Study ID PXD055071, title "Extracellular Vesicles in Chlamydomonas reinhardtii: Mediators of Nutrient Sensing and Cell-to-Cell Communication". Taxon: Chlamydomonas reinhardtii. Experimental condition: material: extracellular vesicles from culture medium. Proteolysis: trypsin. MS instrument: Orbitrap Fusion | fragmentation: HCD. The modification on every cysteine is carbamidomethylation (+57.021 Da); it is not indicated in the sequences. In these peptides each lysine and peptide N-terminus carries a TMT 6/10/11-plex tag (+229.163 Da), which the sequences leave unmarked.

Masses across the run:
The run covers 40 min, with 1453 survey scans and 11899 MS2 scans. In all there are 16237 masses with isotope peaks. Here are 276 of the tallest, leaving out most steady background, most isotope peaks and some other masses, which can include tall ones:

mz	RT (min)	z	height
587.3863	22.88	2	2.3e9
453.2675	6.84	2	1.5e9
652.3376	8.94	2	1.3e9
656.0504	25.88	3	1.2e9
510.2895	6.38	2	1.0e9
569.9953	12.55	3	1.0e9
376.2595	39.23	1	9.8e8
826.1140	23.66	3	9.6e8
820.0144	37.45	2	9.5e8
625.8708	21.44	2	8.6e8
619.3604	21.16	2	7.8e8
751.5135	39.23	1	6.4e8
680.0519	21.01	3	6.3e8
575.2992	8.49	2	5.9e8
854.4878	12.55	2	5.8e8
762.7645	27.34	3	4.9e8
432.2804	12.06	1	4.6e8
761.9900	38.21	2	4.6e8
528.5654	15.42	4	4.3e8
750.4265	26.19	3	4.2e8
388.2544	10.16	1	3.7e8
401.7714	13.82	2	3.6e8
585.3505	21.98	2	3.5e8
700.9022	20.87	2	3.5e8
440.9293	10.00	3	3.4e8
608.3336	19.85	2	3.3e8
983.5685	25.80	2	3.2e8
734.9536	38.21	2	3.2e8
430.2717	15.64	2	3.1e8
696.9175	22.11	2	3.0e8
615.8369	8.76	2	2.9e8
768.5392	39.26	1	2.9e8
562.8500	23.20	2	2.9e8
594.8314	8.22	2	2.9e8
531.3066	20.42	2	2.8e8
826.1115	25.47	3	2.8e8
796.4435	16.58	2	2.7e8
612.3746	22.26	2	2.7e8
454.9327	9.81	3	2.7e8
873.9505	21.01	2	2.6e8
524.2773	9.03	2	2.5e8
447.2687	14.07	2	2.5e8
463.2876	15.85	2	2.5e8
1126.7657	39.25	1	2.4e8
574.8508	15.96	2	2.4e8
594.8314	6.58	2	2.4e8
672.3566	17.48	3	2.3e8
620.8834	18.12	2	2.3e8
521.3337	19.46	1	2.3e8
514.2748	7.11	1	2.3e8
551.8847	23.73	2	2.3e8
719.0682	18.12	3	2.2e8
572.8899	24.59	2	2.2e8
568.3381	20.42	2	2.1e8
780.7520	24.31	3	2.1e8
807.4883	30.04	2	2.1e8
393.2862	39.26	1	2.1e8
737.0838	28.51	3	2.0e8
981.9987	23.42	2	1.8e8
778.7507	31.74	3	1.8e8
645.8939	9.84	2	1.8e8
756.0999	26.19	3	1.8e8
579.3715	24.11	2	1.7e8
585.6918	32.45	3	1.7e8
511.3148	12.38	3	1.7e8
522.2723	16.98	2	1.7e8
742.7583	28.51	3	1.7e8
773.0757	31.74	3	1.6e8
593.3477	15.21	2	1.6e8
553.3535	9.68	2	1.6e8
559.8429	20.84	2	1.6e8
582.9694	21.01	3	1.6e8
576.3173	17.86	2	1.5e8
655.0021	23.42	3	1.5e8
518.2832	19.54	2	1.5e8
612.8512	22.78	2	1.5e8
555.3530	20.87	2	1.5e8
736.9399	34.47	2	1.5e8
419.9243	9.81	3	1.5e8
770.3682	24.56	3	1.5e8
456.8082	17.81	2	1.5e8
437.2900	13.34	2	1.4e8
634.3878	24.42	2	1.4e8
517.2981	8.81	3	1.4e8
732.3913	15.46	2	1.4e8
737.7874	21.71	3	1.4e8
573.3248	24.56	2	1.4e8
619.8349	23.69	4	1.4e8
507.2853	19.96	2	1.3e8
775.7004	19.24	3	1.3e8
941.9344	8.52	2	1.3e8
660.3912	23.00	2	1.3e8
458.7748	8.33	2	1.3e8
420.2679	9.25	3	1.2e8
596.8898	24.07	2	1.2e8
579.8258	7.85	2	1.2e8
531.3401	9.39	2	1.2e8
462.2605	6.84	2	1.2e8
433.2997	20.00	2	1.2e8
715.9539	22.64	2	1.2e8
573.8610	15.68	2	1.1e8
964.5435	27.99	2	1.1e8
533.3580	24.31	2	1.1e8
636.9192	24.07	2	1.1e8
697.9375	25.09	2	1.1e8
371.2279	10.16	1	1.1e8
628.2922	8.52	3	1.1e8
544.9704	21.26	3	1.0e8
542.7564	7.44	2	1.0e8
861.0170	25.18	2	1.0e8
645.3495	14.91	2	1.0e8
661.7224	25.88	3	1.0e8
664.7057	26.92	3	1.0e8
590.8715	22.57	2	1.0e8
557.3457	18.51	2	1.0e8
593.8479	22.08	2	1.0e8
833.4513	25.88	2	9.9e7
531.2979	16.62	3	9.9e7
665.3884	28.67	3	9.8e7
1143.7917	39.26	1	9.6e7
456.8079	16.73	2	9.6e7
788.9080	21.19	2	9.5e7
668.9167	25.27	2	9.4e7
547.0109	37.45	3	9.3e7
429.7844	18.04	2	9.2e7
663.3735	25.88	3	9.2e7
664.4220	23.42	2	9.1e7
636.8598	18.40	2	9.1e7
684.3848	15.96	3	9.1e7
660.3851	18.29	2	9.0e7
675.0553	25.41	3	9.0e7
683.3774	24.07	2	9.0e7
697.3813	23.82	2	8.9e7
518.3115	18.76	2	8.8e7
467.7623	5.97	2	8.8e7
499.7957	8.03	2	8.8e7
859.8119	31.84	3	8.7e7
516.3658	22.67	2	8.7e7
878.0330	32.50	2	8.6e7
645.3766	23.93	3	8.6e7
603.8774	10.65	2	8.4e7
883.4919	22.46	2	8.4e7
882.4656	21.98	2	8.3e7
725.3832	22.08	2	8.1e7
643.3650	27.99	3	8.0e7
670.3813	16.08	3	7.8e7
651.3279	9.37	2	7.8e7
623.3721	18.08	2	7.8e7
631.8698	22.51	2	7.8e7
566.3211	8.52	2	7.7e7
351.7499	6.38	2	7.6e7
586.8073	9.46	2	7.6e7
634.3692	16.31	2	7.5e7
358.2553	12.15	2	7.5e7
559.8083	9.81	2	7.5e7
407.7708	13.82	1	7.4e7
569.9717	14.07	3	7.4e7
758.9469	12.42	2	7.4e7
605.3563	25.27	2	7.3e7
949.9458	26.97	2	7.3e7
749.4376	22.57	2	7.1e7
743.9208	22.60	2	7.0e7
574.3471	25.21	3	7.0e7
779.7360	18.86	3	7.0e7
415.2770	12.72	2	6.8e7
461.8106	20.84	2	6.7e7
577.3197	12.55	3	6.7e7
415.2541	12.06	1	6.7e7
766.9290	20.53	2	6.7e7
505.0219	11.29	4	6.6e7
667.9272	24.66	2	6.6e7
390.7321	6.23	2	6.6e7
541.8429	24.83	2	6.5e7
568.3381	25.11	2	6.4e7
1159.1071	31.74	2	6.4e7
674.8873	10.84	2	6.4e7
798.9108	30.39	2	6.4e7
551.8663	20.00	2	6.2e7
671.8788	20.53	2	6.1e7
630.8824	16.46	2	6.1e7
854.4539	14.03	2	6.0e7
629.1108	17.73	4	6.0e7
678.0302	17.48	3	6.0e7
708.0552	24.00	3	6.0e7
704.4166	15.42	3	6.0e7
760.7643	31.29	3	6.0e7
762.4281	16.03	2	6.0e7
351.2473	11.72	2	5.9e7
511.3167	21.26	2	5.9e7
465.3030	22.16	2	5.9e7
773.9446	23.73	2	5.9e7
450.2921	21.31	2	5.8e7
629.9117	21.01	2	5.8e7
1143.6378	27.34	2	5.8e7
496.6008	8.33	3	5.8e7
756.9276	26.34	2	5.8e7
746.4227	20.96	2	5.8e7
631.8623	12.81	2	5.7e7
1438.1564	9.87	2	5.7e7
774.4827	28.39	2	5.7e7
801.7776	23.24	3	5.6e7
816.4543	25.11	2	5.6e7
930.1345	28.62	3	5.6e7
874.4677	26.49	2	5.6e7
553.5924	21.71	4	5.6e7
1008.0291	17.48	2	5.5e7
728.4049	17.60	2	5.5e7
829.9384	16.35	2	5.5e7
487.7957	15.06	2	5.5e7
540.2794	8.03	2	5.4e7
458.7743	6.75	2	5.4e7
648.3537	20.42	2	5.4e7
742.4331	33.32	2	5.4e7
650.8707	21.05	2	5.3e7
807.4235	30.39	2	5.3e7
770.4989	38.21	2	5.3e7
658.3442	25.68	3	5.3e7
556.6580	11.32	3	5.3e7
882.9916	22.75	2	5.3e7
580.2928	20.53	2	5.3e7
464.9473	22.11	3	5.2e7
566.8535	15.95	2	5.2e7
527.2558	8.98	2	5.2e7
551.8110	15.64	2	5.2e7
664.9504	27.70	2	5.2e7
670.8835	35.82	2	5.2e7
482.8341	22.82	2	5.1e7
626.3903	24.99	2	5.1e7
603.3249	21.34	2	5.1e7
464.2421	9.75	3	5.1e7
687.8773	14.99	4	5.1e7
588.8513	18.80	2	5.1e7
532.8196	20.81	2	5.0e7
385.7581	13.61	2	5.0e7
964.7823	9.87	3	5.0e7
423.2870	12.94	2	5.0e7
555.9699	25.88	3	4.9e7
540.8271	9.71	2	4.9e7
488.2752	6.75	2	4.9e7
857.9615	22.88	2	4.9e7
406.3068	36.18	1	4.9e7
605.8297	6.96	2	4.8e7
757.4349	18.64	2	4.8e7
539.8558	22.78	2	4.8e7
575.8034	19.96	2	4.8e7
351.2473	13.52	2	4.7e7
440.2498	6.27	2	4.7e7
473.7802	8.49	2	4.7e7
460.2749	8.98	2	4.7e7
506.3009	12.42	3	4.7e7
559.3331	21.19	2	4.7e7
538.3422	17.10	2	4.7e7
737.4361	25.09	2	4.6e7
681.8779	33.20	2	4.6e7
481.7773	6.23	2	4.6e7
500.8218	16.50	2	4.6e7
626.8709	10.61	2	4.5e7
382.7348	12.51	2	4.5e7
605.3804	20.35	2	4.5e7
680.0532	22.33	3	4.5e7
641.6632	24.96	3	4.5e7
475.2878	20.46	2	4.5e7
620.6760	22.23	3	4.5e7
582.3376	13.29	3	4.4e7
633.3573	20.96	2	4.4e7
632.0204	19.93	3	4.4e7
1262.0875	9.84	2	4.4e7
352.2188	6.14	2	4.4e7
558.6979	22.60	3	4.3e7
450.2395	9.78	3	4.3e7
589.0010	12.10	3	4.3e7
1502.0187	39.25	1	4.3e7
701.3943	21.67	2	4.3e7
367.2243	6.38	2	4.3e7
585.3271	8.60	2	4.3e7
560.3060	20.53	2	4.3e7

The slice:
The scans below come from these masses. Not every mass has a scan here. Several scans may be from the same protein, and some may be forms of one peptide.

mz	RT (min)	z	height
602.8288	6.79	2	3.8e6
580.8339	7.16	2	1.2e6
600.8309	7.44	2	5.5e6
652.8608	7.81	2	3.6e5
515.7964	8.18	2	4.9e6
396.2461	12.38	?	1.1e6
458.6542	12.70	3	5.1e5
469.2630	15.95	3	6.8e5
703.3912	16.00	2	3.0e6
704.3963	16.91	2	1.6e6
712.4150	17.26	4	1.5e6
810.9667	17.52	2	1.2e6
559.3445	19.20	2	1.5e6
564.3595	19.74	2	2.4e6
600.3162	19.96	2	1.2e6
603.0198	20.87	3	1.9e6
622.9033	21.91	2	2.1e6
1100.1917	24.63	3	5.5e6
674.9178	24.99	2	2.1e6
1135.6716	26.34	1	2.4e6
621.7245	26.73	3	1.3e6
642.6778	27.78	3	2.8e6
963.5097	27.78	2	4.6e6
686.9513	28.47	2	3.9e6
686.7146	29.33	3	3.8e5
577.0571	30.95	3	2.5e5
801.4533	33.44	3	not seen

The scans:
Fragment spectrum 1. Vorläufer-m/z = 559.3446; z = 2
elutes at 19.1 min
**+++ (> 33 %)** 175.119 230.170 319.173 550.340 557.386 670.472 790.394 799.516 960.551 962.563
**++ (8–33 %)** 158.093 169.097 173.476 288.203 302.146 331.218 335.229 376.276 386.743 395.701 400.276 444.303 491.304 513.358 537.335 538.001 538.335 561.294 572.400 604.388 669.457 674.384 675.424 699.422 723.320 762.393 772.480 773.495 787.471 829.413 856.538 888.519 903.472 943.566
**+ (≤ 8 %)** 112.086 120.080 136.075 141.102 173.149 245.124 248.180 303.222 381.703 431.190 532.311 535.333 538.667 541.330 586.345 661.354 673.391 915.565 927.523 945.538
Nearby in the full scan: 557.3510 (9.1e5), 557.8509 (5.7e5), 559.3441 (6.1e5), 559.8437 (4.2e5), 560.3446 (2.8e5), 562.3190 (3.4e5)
Ranked matches:
1. TLLLEGSR	secure, 99%
Labelled peaks: tag ion at 230.170; b5 at 799.516; b3 at 557.386; y3 at 319.173; b4 at 670.472; parent-H2O++ at 550.340; y1 at 175.119; y7 at 787.471; b2 at 444.303; b1 at 331.218; b7 at 943.566; y6 at 674.384; b6 at 856.538; y1-NH3 at 158.093; y3-NH3 at 302.146; y5 at 561.294; y4-NH3 at 431.190; y2-NH3 at 245.124; a1 at 303.222; imm R-NH3 at 112.086

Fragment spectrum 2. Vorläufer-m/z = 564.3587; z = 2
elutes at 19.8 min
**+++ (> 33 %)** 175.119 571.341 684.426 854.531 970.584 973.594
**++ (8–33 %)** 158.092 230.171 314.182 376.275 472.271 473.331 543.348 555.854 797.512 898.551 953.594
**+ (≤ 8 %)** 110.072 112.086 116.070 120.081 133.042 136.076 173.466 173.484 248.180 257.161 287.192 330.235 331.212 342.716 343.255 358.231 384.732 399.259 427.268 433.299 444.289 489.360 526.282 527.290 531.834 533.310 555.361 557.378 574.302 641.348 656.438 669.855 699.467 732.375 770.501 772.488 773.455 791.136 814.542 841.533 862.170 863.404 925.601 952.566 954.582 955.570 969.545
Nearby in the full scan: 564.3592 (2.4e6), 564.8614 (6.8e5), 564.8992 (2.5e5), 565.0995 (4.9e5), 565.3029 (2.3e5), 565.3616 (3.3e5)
Ranked matches:
1. GANVILGVR	secure, 99%
Labelled peaks: b5 at 684.426; y1 at 175.119; b4 at 571.341; b7 at 854.531; tag ion at 230.171; b6 at 797.512; b8 at 953.594; parent-NH3++ at 555.854; b3 at 472.271; a4 at 543.348; y3-NH3 at 314.182; y1-NH3 at 158.092; parent-H2O++ at 555.361; y7 at 770.501; y8 at 841.533; y6 at 656.438; y4-NH3 at 427.268; y4 at 444.289; b1 at 287.192; y3 at 331.212; b2 at 358.231; y5 at 557.378; a2 at 330.235; a8 at 925.601; y2-NH3 at 257.161; imm R-NH3 at 112.086

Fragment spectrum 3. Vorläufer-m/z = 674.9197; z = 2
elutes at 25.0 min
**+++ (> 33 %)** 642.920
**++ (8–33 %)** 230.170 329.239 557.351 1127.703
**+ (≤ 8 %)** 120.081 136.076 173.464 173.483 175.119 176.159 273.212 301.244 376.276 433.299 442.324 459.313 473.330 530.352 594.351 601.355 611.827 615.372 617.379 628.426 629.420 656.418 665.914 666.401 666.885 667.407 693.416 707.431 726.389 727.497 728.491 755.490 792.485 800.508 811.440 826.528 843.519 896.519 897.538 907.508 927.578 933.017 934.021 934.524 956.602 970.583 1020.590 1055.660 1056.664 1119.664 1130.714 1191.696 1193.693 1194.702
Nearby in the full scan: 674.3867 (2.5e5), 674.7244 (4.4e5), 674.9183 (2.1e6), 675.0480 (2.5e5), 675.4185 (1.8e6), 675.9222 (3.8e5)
Ranked matches:
1. VLDVVAM(+15.99)K	secure, 99%
Labelled peaks: parent-CH4SO++ at 642.920; tag ion at 230.170; b3 at 557.351; b1 at 329.239; y5-CH4SO at 728.491; y1 at 376.276; b5 at 755.490; y7-CH4SO at 956.602; b4 at 656.418; y4-CH4SO at 629.420; y3-CH4SO at 530.352; a1 at 301.244; b6 at 826.528; y6-CH4SO at 843.519; b2 at 442.324; a5 at 727.497; y7 at 1020.590; y2-CH4SO at 459.313; y5 at 792.485; a4 at 628.426; parent-H2O++ at 665.914; y4 at 693.416; y3 at 594.351; y6 at 907.508; parent-NH3++ at 666.401

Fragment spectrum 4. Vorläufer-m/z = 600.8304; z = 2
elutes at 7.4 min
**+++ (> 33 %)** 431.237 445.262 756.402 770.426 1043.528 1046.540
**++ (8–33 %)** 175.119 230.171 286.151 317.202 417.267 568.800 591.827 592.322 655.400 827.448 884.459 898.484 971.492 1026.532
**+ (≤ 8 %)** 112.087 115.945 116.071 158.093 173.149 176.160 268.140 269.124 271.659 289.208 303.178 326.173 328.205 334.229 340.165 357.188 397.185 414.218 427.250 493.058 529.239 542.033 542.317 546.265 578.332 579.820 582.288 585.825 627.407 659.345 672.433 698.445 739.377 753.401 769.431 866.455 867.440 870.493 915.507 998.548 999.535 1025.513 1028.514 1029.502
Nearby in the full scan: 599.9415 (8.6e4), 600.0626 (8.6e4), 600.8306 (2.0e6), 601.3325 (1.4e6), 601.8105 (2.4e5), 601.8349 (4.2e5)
Ranked matches:
1. SQPLDGAQR	secure, 99%
Labelled peaks: y4 at 431.237; b5 at 770.426; b2 at 445.262; y7 at 756.402; y1 at 175.119; tag ion at 230.171; b7 at 898.484; b1 at 317.202; parent-NH3++ at 592.322; b6 at 827.448; parent-H2O++ at 591.827; b4 at 655.400; y8 at 884.459; a2 at 417.267; y2-NH3 at 286.151; a7 at 870.493; y8-NH3 at 867.440; a1 at 289.208; y5 at 546.265; b2-H2O at 427.250; a4 at 627.407; y7-NH3 at 739.377; y1-NH3 at 158.093; y5-NH3 at 529.239; int PLD at 326.173; y6 at 659.345; int PLDGAQ at 582.288; imm R-NH3 at 112.087; b5-NH3 at 753.401; y8-H2O at 866.455; y2 at 303.178; b3 at 542.317; y3-NH3 at 357.188

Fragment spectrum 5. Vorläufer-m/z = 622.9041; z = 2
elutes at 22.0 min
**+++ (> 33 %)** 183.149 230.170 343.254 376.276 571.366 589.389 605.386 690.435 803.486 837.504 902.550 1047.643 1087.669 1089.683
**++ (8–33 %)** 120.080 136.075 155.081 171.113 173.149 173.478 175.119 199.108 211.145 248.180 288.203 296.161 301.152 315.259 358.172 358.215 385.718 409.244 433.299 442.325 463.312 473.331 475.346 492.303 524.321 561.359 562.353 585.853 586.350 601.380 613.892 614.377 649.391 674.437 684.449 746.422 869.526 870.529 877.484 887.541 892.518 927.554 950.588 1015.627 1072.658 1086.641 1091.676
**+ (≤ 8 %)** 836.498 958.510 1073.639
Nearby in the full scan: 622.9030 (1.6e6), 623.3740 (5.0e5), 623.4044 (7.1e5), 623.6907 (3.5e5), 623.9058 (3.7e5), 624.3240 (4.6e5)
Ranked matches:
1. LVELGQK	probable, 95%
Labelled peaks: tag ion at 230.170; y1 at 376.276; y6 at 902.550; b1 at 343.254; y5 at 803.486; b3 at 571.366; y4 at 674.437; y3 at 561.359; parent-H2O++ at 613.892; b2 at 442.325; a1 at 315.259; b4 at 684.449; b6 at 869.526

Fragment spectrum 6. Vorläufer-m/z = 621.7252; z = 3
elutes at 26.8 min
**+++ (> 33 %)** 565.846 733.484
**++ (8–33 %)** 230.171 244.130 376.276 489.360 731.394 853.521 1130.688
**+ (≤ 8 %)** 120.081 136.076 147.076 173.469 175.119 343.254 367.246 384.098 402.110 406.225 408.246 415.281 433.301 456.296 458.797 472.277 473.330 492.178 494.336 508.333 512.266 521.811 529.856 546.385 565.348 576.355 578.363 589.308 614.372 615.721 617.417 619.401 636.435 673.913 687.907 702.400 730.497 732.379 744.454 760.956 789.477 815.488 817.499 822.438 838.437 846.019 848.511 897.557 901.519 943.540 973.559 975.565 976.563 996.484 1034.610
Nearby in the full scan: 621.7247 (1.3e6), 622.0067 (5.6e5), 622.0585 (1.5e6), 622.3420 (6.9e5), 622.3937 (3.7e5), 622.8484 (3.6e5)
Ranked matches:
1. LKESVDPFIK	secure, 99%
Labelled peaks: b6++ at 565.846; y4 at 733.484; y1 at 376.276; y2 at 489.360; tag ion at 230.171; b6 at 1130.688; b4++ at 458.797; b8++ at 687.907; b3++ at 415.281; y3 at 636.435; y5 at 848.511; b5++ at 508.333; parent-H2O+++ at 615.721; y4++ at 367.246; b9++ at 744.454; y9++ at 760.956; b7++ at 614.372; y7 at 1034.610; y3-NH3 at 619.401; b1 at 343.254; imm F at 120.081

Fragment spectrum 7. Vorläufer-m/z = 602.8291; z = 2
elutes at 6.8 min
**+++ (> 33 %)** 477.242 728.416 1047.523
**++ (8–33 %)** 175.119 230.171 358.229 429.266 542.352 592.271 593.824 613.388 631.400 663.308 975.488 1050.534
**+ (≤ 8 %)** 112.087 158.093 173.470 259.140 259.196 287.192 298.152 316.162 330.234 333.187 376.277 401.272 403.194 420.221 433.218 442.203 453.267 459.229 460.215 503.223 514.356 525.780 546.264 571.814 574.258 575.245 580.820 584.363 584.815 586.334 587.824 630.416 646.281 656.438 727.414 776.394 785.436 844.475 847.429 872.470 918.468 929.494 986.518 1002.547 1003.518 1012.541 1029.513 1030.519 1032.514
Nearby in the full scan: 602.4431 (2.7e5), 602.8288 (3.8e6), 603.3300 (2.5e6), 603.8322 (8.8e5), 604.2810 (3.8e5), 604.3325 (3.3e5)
Ranked matches:
1. GAAIAN(+0.98)GSGTR	secure, 99%
Labelled peaks: y5 at 477.242; b6 at 728.416; b4 at 542.352; b5 at 613.388; b3 at 429.266; y6 at 592.271; tag ion at 230.171; y1 at 175.119; b2 at 358.229; parent-H2O++ at 593.824; y7 at 663.308; y9 at 847.429; b1 at 287.192; b7 at 785.436; y6-H2O at 574.258; y8 at 776.394; b9 at 929.494; y6-NH3 at 575.245; b8 at 872.470; y10 at 918.468; a2 at 330.234; a4 at 514.356; y1-NH3 at 158.093; y3-NH3 at 316.162; y2-NH3 at 259.140; y5-NH3 at 460.215; a3 at 401.272; y5-H2O at 459.229; y4-NH3 at 403.194; y7-NH3 at 646.281; a8 at 844.475; imm R-NH3 at 112.087; y3 at 333.187; a1 at 259.196; y4 at 420.221

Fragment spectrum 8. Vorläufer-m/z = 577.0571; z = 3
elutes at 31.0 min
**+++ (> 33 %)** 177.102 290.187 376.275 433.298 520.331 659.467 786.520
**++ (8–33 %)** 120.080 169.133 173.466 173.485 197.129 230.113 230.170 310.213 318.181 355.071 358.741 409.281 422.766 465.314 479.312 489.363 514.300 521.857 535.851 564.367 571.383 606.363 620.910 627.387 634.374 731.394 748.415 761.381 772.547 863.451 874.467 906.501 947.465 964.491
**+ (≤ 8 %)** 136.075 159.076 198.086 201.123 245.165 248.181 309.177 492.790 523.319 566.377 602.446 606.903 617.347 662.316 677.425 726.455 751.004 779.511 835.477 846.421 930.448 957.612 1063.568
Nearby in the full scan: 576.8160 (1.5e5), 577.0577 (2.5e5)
Ranked matches:
1. KEQLLGLLK	secure, 99%
Labelled peaks: y1 at 376.275; y4 at 659.467; y2 at 489.363; b4++ at 479.312; b6++ at 564.367; tag ion at 230.170; b3++ at 422.766; b5++ at 535.851; b7++ at 620.910; y5 at 772.547; parent-NH3+++ at 571.383; b2++ at 358.741; y3 at 602.446; b4 at 957.612

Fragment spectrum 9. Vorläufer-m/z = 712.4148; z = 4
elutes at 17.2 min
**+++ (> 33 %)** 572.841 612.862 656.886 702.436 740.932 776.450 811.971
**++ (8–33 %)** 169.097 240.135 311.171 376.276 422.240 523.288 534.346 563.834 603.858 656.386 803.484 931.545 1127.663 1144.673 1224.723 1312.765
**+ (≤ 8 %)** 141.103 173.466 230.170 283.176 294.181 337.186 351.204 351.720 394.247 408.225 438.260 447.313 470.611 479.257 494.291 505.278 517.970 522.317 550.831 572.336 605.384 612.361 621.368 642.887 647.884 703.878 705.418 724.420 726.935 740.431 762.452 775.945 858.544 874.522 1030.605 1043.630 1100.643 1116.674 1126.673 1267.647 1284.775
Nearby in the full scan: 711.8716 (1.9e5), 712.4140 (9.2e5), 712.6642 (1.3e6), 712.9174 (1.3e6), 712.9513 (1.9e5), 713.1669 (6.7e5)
Ranked matches:
1. KAAEGGATPAPAAAPPVGATPASAK	secure, 99%
Labelled peaks: b10++ at 656.886; y11++ at 612.862; y5 at 702.436; b8++ at 572.841; b13++ at 776.450; b12++ at 740.932; b14++ at 811.971; b8 at 1144.673; b10 at 1312.765; y10 at 1127.663; int APA at 240.135; y8 at 931.545; y11 at 1224.723; b8-H2O++ at 563.834; int PA at 169.097; y6 at 803.484; int PPVGAT at 523.288; y3 at 534.346; y11-H2O++ at 603.858; int PPVGA at 422.240; int APAA at 311.171; y1 at 376.276; int PPVG at 351.204; b9-H2O++ at 612.361; int PPV at 294.181; int PAPAA at 408.225; y7 at 874.522; b7 at 1043.630; b7++ at 522.317; int PAPA at 337.186; y5++ at 351.720; int PAAAPP at 505.278; y4 at 605.384; b8-H2O at 1126.673; y2 at 447.313; tag ion at 230.170; int PA-CO at 141.103; y9 at 1030.605; b11++ at 705.418; b10-H2O++ at 647.884; a8 at 1116.674; b9++ at 621.368; b4 at 858.544; a10 at 1284.775

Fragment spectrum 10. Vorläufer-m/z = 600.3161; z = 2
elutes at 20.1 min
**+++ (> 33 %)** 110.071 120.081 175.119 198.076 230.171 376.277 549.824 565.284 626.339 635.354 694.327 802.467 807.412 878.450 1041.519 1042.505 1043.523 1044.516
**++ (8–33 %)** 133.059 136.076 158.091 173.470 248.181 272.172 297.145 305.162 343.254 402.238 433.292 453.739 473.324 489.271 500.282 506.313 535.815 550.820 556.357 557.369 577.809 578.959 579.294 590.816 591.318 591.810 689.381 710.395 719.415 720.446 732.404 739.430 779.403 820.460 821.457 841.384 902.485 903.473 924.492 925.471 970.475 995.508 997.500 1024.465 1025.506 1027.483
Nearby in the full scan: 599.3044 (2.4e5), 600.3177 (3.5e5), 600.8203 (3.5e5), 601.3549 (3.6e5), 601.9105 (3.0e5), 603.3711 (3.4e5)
Ranked matches:
1. GYDELAFR	secure, 99%
Labelled peaks: tag ion at 230.171; y1 at 175.119; b6 at 878.450; y5 at 635.354; b3 at 565.284; b4 at 694.327; b5 at 807.412; imm F at 120.081; imm Y at 136.076; y4 at 506.313; parent-H2O++ at 591.318; y2-NH3 at 305.162; y1-NH3 at 158.091; parent-NH3++ at 591.810

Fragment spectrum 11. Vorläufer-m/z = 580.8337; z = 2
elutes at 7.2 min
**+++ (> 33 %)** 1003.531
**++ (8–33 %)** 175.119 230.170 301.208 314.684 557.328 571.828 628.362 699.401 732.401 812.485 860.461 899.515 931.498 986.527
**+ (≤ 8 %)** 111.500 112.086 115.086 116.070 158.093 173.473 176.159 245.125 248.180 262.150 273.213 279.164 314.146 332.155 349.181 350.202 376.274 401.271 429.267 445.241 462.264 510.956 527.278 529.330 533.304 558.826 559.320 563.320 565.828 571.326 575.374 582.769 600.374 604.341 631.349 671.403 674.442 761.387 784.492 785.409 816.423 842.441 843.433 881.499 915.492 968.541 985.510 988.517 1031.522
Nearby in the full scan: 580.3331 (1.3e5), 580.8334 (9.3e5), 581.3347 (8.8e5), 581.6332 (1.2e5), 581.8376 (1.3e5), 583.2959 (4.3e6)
Ranked matches:
1. AQQAALSSR	secure, 99%
Labelled peaks: b5 at 699.401; tag ion at 230.170; parent-H2O++ at 571.828; b6 at 812.485; y8 at 860.461; y1 at 175.119; b4 at 628.362; b1 at 301.208; b7 at 899.515; b3 at 557.328; y7 at 732.401; y6 at 604.341; y3-NH3 at 332.155; b2 at 429.267; y2-NH3 at 245.125; y1-NH3 at 158.093; b8-H2O at 968.541; a1 at 273.213; y5 at 533.304; a3 at 529.330; a5 at 671.403; b7-H2O at 881.499; y4-NH3 at 445.241; imm R-NH3 at 112.086; y2 at 262.150; y8-NH3 at 843.433; y3 at 349.181; a2 at 401.271; y4 at 462.264; a6 at 784.492; y8-H2O at 842.441

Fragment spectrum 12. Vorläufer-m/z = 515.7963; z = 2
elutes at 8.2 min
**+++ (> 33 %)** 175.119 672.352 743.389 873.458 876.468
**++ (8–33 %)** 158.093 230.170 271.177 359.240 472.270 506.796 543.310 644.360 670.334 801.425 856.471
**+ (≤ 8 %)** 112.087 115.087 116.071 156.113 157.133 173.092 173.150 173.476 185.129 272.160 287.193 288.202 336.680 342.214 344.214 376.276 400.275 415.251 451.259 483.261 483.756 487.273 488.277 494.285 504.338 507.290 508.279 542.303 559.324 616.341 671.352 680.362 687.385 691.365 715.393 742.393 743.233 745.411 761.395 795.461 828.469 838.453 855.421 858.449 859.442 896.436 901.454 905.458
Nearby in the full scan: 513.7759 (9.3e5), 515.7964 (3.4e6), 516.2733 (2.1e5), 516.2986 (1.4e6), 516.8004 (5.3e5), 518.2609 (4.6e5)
Ranked matches:
1. GGAGAEALR	secure, 99%
Labelled peaks: b6 at 672.352; b7 at 743.389; y1 at 175.119; tag ion at 230.170; y3 at 359.240; b8 at 856.471; b5 at 543.310; a6 at 644.360; y2-NH3 at 271.177; y1-NH3 at 158.093; parent-H2O++ at 506.796; b4 at 472.270; parent-NH3++ at 507.290; a7 at 715.393; b2 at 344.214; b3 at 415.251; y7 at 687.385; y6 at 616.341; b1 at 287.193; y3-NH3 at 342.214; y4 at 488.277; imm R-NH3 at 112.087; int AL at 185.129; y5 at 559.324; b8-H2O at 838.453; y5-NH3 at 542.303; int AL-CO at 157.133; y2 at 288.202

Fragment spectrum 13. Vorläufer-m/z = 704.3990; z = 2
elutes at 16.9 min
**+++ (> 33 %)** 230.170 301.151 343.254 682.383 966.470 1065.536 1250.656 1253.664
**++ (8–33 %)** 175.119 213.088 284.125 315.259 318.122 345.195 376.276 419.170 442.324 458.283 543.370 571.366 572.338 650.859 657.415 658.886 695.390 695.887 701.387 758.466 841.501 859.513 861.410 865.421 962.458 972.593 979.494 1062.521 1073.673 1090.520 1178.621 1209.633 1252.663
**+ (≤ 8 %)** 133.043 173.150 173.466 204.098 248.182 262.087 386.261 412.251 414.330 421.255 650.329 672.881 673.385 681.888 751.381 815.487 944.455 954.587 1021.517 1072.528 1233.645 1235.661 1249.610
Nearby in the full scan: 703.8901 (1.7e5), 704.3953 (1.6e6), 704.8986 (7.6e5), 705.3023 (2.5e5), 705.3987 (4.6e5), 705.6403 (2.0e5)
Ranked matches:
1. LVTNTTLTCR	secure, 99%
Labelled peaks: y9 at 1065.536; tag ion at 230.170; y8 at 966.470; b1 at 343.254; b6 at 859.513; b2 at 442.324; y1 at 175.119; parent-NH3++ at 695.887; parent-H2O++ at 695.390; a1 at 315.259; b7 at 972.593; y7 at 865.421; y3-NH3 at 419.170; b5 at 758.466; y2-NH3 at 318.122; b4 at 657.415; b3 at 543.370; b6-H2O at 841.501; y5 at 650.329; y6 at 751.381; b7-H2O at 954.587; a2 at 414.330; imm C(cam) at 133.043

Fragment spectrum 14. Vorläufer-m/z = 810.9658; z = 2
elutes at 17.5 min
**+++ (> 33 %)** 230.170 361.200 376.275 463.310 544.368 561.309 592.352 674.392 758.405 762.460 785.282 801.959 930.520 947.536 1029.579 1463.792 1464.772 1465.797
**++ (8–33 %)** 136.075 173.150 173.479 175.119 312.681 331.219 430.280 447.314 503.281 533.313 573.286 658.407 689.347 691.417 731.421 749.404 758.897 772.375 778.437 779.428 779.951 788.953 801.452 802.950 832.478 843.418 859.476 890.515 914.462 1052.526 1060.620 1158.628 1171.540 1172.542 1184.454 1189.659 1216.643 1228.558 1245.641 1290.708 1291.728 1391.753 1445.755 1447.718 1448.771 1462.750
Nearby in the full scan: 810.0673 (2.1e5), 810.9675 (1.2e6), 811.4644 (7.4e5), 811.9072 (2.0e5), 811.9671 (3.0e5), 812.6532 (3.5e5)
Ranked matches:
1. TTELGQAVESK	secure, 99%
Labelled peaks: tag ion at 230.170; y7 at 947.536; y1 at 376.275; b3 at 561.309; parent-H2O++ at 801.959; b7 at 930.520; b8 at 1029.579; y2 at 463.310; y3 at 592.352; b4 at 674.392; y5 at 762.460; y8 at 1060.620; b6 at 859.476; b1 at 331.219; y4 at 691.417; y10 at 1290.708; b5 at 731.421; b9 at 1158.628; b10 at 1245.641; y9 at 1189.659; y6 at 890.515; a3 at 533.313

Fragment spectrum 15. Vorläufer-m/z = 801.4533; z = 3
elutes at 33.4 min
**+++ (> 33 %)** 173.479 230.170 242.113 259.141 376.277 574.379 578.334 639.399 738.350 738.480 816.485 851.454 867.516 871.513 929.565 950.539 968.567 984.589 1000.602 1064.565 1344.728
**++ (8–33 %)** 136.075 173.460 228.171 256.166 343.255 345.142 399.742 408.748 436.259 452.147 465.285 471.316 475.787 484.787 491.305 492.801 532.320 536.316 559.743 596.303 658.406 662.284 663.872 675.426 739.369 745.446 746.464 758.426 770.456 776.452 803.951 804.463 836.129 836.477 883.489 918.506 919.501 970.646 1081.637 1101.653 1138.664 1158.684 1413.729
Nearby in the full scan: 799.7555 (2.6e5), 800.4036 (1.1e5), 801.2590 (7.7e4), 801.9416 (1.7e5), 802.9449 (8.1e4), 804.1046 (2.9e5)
Ranked matches:
1. QLPAVETLGSLNVICSDK	secure, 98%
Labelled peaks: y5 at 851.454; y1 at 376.277; tag ion at 230.170; b7-H2O at 950.539; y7 at 1064.565; b7 at 968.567; y3 at 578.334; b4 at 639.399; b6 at 867.516; b5 at 738.480; b8 at 1081.637; b2 at 471.316; b9 at 1138.664; y2 at 491.305

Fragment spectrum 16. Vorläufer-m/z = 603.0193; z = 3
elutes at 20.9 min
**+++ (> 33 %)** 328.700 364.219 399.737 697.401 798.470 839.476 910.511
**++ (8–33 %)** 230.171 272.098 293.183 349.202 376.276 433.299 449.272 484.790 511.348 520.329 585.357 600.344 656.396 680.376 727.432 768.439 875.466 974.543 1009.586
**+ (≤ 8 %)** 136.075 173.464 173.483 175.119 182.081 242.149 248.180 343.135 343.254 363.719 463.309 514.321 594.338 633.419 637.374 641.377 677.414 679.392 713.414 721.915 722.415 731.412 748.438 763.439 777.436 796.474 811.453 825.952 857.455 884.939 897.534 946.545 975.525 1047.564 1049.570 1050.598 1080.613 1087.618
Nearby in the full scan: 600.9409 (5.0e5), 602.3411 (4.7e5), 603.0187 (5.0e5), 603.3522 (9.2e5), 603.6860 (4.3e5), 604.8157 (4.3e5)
Ranked matches:
1. AAAAAAAAVAAAPPAGTVR	secure, 99%
Labelled peaks: y7 at 697.401; b8 at 798.470; y9 at 839.476; y10 at 910.511; b6 at 656.396; y8 at 768.439; b7 at 727.432; b5 at 585.357; y7++ at 349.202; y7-NH3 at 680.376; tag ion at 230.171; y6 at 600.344; y11 at 1009.586; y1 at 175.119; b4 at 514.321; y7-H2O at 679.392; b9 at 897.534; y12 at 1080.613; int AAV at 242.149

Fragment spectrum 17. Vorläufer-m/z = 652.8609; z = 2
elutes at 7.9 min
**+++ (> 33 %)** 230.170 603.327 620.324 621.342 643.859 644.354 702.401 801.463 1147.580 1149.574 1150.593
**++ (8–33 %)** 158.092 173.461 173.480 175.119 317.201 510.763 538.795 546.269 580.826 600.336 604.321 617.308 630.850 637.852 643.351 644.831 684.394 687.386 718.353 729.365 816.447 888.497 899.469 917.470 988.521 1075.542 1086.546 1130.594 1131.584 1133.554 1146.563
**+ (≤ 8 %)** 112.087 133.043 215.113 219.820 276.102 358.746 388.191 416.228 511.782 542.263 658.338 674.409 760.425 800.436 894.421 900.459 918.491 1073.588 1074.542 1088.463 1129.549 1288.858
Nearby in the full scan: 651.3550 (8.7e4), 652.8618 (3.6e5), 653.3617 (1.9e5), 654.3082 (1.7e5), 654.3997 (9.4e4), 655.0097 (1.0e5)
Ranked matches:
1. SATNVVSGQGR	secure, 99%
Labelled peaks: tag ion at 230.170; parent-NH3++ at 644.354; b6 at 801.463; parent-H2O++ at 643.859; b4 at 603.327; b5 at 702.401; y1 at 175.119; y10 at 988.521; b1 at 317.201; y9-H2O at 899.469; b5-H2O at 684.394; y9 at 917.470; y8 at 816.447; b10 at 1130.594; b7 at 888.497; y1-NH3 at 158.092; b9 at 1073.588; y9-NH3 at 900.459; imm R-NH3 at 112.087; y2-NH3 at 215.113

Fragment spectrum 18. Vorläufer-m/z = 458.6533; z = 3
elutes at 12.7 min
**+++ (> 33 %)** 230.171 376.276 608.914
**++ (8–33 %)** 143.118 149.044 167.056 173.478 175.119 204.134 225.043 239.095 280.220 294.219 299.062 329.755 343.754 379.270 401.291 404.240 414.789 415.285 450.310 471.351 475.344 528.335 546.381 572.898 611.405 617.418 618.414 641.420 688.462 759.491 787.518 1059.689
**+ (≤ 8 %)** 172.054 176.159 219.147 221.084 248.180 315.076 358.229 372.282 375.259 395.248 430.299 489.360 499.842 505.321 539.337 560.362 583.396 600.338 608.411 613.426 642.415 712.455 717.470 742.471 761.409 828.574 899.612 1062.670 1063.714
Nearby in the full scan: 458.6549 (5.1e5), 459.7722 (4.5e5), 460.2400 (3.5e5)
Ranked matches:
1. KVAAAVK	secure, 99%
Labelled peaks: y1 at 376.276; tag ion at 230.171; b3++ at 379.270; b5++ at 450.310; y4 at 617.418; y5 at 688.462; b1++ at 294.219; y3 at 546.381; y6 at 787.518; b4++ at 414.789; b2++ at 343.754; y2 at 475.344; b5 at 899.612; b6++ at 499.842; b4 at 828.574

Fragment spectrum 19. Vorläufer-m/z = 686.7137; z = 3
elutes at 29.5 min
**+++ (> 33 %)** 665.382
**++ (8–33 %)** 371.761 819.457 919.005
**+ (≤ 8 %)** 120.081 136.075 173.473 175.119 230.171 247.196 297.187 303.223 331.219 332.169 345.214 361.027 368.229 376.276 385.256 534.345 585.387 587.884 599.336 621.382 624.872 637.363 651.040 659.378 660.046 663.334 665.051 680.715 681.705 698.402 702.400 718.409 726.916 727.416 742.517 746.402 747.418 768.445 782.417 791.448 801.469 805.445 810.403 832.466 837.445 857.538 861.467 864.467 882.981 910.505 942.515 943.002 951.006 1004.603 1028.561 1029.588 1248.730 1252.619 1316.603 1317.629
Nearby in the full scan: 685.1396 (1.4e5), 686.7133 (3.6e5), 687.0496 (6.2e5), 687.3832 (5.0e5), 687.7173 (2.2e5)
Ranked matches:
1. TM(+15.99)QGFPFFDKPIR	secure, 99%
Labelled peaks: parent-CH4SO+++ at 665.382; y4++ at 371.761; b9-CH4SO at 1252.619; tag ion at 230.171; y1 at 175.119; y8++ at 624.872; y8 at 1248.730; imm F at 120.081; b5-CH4SO at 746.402; b4-CH4SO at 599.336; b5 at 810.403; y4 at 742.517; y3 at 385.256; y12-CH4SO++ at 832.466; y10-NH3++ at 718.409; a1 at 303.223; b4 at 663.334; b9 at 1316.603; b1 at 331.219; y12++ at 864.467; y6 at 1004.603; b10++ at 837.445; y10++ 13C at 727.416; y10++ at 726.916; y3-NH3 at 368.229; parent-H2O+++ at 680.715; y5 at 857.538; y9++ at 698.402; b12++ at 942.515

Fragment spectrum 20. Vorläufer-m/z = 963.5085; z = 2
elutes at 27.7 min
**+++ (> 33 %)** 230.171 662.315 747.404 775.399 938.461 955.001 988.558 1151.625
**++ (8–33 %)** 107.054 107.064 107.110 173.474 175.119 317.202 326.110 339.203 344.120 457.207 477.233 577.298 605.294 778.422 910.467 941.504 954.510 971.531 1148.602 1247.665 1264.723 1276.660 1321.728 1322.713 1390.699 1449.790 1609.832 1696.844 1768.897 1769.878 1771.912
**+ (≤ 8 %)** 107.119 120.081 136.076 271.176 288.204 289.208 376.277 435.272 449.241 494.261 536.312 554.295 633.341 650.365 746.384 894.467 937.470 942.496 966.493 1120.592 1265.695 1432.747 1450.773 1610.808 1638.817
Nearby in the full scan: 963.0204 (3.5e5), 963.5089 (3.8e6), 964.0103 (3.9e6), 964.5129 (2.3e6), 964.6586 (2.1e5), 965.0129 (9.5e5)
Ranked matches:
1. SCQGIYPLQNTFIR	secure, 99%
Labelled peaks: b6 at 938.461; y8 at 988.558; b5 at 775.399; y9 at 1151.625; parent-NH3++ at 955.001; tag ion at 230.171; b4 at 662.315; a5 at 747.404; y11 at 1321.728; y1 at 175.119; parent-H2O++ at 954.510; b3 at 605.294; b2 at 477.233; b1 at 317.202; b8 at 1148.602; a6 at 910.467; y12 at 1449.790; a3 at 577.298; y13 at 1609.832; b9 at 1276.660; y8-NH3 at 971.531; y6 at 778.422; b10 at 1390.699; int PLQ at 339.203; a2 at 449.241; y5 at 650.365; a1 at 289.208; y5-NH3 at 633.341; imm Y at 136.076; imm F at 120.081; b12 at 1638.817; y3 at 435.272; y2 at 288.204; int PLQNT at 554.295; y2-NH3 at 271.176

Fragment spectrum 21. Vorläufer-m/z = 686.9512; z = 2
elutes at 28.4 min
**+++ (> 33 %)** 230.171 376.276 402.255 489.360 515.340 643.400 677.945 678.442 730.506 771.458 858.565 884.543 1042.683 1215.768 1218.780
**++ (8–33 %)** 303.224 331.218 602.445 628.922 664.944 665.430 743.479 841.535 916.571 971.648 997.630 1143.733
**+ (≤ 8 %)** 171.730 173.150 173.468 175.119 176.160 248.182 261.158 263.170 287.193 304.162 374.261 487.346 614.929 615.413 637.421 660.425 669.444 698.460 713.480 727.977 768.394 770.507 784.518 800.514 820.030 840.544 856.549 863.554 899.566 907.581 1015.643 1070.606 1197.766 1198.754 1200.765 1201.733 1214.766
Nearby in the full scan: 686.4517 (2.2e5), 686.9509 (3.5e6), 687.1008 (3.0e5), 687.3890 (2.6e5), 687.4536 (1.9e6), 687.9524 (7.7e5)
Ranked matches:
1. TALQQLLK	secure, 99%
Labelled peaks: tag ion at 230.171; y1 at 376.276; parent-NH3++ at 678.442; b5 at 771.458; b6 at 884.543; b3 at 515.340; b2 at 402.255; y5 at 858.565; y4 at 730.506; y7 at 1042.683; y2 at 489.360; parent-H2O++ at 677.945; b4 at 643.400; b7 at 997.630; y6 at 971.648; y3 at 602.445; b1 at 331.218; a1 at 303.224; y5-NH3 at 841.535; a3 at 487.346; a2 at 374.261; y4-NH3 at 713.480; a6 at 856.549

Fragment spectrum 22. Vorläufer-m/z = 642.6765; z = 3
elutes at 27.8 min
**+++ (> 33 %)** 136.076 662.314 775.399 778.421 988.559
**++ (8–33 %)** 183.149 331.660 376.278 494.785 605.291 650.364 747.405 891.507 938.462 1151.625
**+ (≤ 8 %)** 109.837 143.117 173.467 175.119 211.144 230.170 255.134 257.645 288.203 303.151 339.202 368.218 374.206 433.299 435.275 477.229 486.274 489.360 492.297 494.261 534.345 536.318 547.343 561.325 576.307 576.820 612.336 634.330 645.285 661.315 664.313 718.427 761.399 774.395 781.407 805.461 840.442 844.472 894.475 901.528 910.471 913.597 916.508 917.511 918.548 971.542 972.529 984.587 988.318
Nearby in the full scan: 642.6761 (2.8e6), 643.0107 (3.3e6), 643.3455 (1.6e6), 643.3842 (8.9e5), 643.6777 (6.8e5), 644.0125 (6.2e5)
The same neutral mass as scan 20, at another charge and at about the same time. Shared peaks include scan 20's b6, y1, y2, y3, y5, y6, y8 and y9.
Ranked matches:
1. SCQGIYPLQNTFIR	secure, 99%
Labelled peaks: y8 at 988.559; b4 at 662.314; b5 at 775.399; imm Y at 136.076; y6 at 778.421; b6 at 938.462; a5 at 747.405; y7 at 891.507; y9 at 1151.625; y5 at 650.364; y8++ at 494.785; int PL-CO at 183.149; b3 at 605.291; a6 at 910.471; y1 at 175.119; y8-NH3 at 971.542; y6-NH3 at 761.399; int PLQ at 339.202; b2 at 477.229; y4 at 536.318; int PL at 211.144; int IYP at 374.206; tag ion at 230.170; y8-NH3++ at 486.274; b4-NH3 at 645.285; y2 at 288.203; y3 at 435.275

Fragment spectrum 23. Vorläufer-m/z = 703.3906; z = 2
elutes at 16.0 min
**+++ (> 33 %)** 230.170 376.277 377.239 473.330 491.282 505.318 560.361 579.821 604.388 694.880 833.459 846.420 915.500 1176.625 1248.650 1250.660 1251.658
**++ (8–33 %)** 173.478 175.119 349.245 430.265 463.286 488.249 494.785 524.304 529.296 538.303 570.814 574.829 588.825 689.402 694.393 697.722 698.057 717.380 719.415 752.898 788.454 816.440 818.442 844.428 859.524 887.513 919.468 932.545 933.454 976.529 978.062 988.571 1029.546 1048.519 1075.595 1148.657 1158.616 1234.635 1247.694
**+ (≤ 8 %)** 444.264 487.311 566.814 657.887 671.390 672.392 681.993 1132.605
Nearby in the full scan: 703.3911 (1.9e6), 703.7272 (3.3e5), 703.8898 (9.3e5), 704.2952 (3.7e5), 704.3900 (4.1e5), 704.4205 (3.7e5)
Ranked matches:
1. FNPEESPK	secure, 99%
Labelled peaks: y6 at 915.500; tag ion at 230.170; b2 at 491.282; y2 at 473.330; y1 at 376.277; b1 at 377.239; y3 at 560.361; parent-NH3++ at 694.880; b5 at 846.420; y7 at 1029.546; b6 at 933.454; y4 at 689.402; a1 at 349.245; a2 at 463.286; parent-H2O++ at 694.393; b4 at 717.380; y5 at 818.442; y4-H2O at 671.390

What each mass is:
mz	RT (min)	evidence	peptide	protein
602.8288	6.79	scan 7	GAAIAN(+0.98)GSGTR	Sodium/potassium exporting P-type ATPase 1 (A0A2K3DFK1)
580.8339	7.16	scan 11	AQQAALSSR	Sodium/potassium exporting P-type ATPase 1 (A0A2K3DFK1)
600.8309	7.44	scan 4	SQPLDGAQR	Sodium/potassium exporting P-type ATPase 1 (A0A2K3DFK1)
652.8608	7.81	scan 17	SATNVVSGQGR	Sodium/potassium exporting P-type ATPase 1 (A0A2K3DFK1)
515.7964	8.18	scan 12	GGAGAEALR	non-specific serine/threonine protein kinase (A0A2K3D6M8)
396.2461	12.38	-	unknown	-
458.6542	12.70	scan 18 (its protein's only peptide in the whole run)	KVAAAVK	h43 (rests on one peptide)
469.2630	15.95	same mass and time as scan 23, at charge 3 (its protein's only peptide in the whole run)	FNPEESPK	Uncharacterized protein (A8IKR9) (rests on one peptide)
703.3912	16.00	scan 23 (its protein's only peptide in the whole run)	FNPEESPK	Uncharacterized protein (A8IKR9) (rests on one peptide)
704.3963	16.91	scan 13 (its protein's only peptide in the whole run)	LVTNTTLTCR	Fungal lipase-type domain-containing protein (A0A2K3CRD1) (rests on one peptide)
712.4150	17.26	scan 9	KAAEGGATPAPAAAPPVGATPASAK	Uncharacterized protein (A8JEG6)
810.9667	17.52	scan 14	TTELGQAVESK	DHC1
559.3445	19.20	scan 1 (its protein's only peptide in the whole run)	TLLLEGSR	Kinesin motor domain-containing protein (A0A2K3CTI1) (rests on one peptide)
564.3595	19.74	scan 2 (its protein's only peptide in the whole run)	GANVILGVR	Uncharacterized protein (A8ISA5) (rests on one peptide)
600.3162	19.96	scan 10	GYDELAFR	DHC1
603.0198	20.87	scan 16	AAAAAAAAVAAAPPAGTVR	non-specific serine/threonine protein kinase (A0A2K3D6M8)
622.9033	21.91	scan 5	LVELGQK	DHC1
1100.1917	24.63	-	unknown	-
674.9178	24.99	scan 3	VLDVVAM(+15.99)K	RRM domain-containing protein (A0A2K3CZB9)
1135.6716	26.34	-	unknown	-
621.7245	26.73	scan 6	LKESVDPFIK	Uncharacterized protein (A8JEG6)
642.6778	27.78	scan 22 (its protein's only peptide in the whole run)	SCQGIYPLQNTFIR	CHLREDRAFT_168484 (rests on one peptide)
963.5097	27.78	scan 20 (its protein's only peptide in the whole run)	SCQGIYPLQNTFIR	CHLREDRAFT_168484 (rests on one peptide)
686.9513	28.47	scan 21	TALQQLLK	Sodium/potassium exporting P-type ATPase 1 (A0A2K3DFK1)
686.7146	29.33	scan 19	TM(+15.99)QGFPFFDKPIR	RRM domain-containing protein (A0A2K3CZB9)
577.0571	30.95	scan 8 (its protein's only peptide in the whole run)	KEQLLGLLK	Eukaryotic translation initiation factor 3 subunit C (A0A2K3DTD5) (rests on one peptide)
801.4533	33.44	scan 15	QLPAVETLGSLNVICSDK	Sodium/potassium exporting P-type ATPase 1 (A0A2K3DFK1)

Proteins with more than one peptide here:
- Scans 3 and 19: 2 peptides of RRM domain-containing protein (CHLRE_13g566700v5, A0A2K3CZB9). These scans cover residues 37-44 and 68-80 of its 224 residues.
- Scans 4, 7, 11, 15, 17 and 21: 6 peptides of Sodium/potassium exporting P-type ATPase 1 (CHLRE_09g410050v5, A0A2K3DFK1). These scans cover residues 260-270, 376-393, 440-467 and 614-622 of its 1205 residues.
- Scans 5, 10 and 14: 3 peptides of Dynein-1-alpha heavy chain, flagellar inner arm I1 complex (DHC1, Q9SMH3). These scans cover residues 722-732, 2974-2981 and 3924-3930 of its 4625 residues.
- Scans 6 and 9: 2 peptides of Uncharacterized protein (CHLRE_02g095146v5, A8JEG6). These scans cover residues 140-149 and 204-228 of its 285 residues.
- Scans 12 and 16: 2 peptides of non-specific serine/threonine protein kinase (CHLRE_12g544400v5, A0A2K3D6M8). These scans cover residues 323-341 and 358-366 of its 919 residues.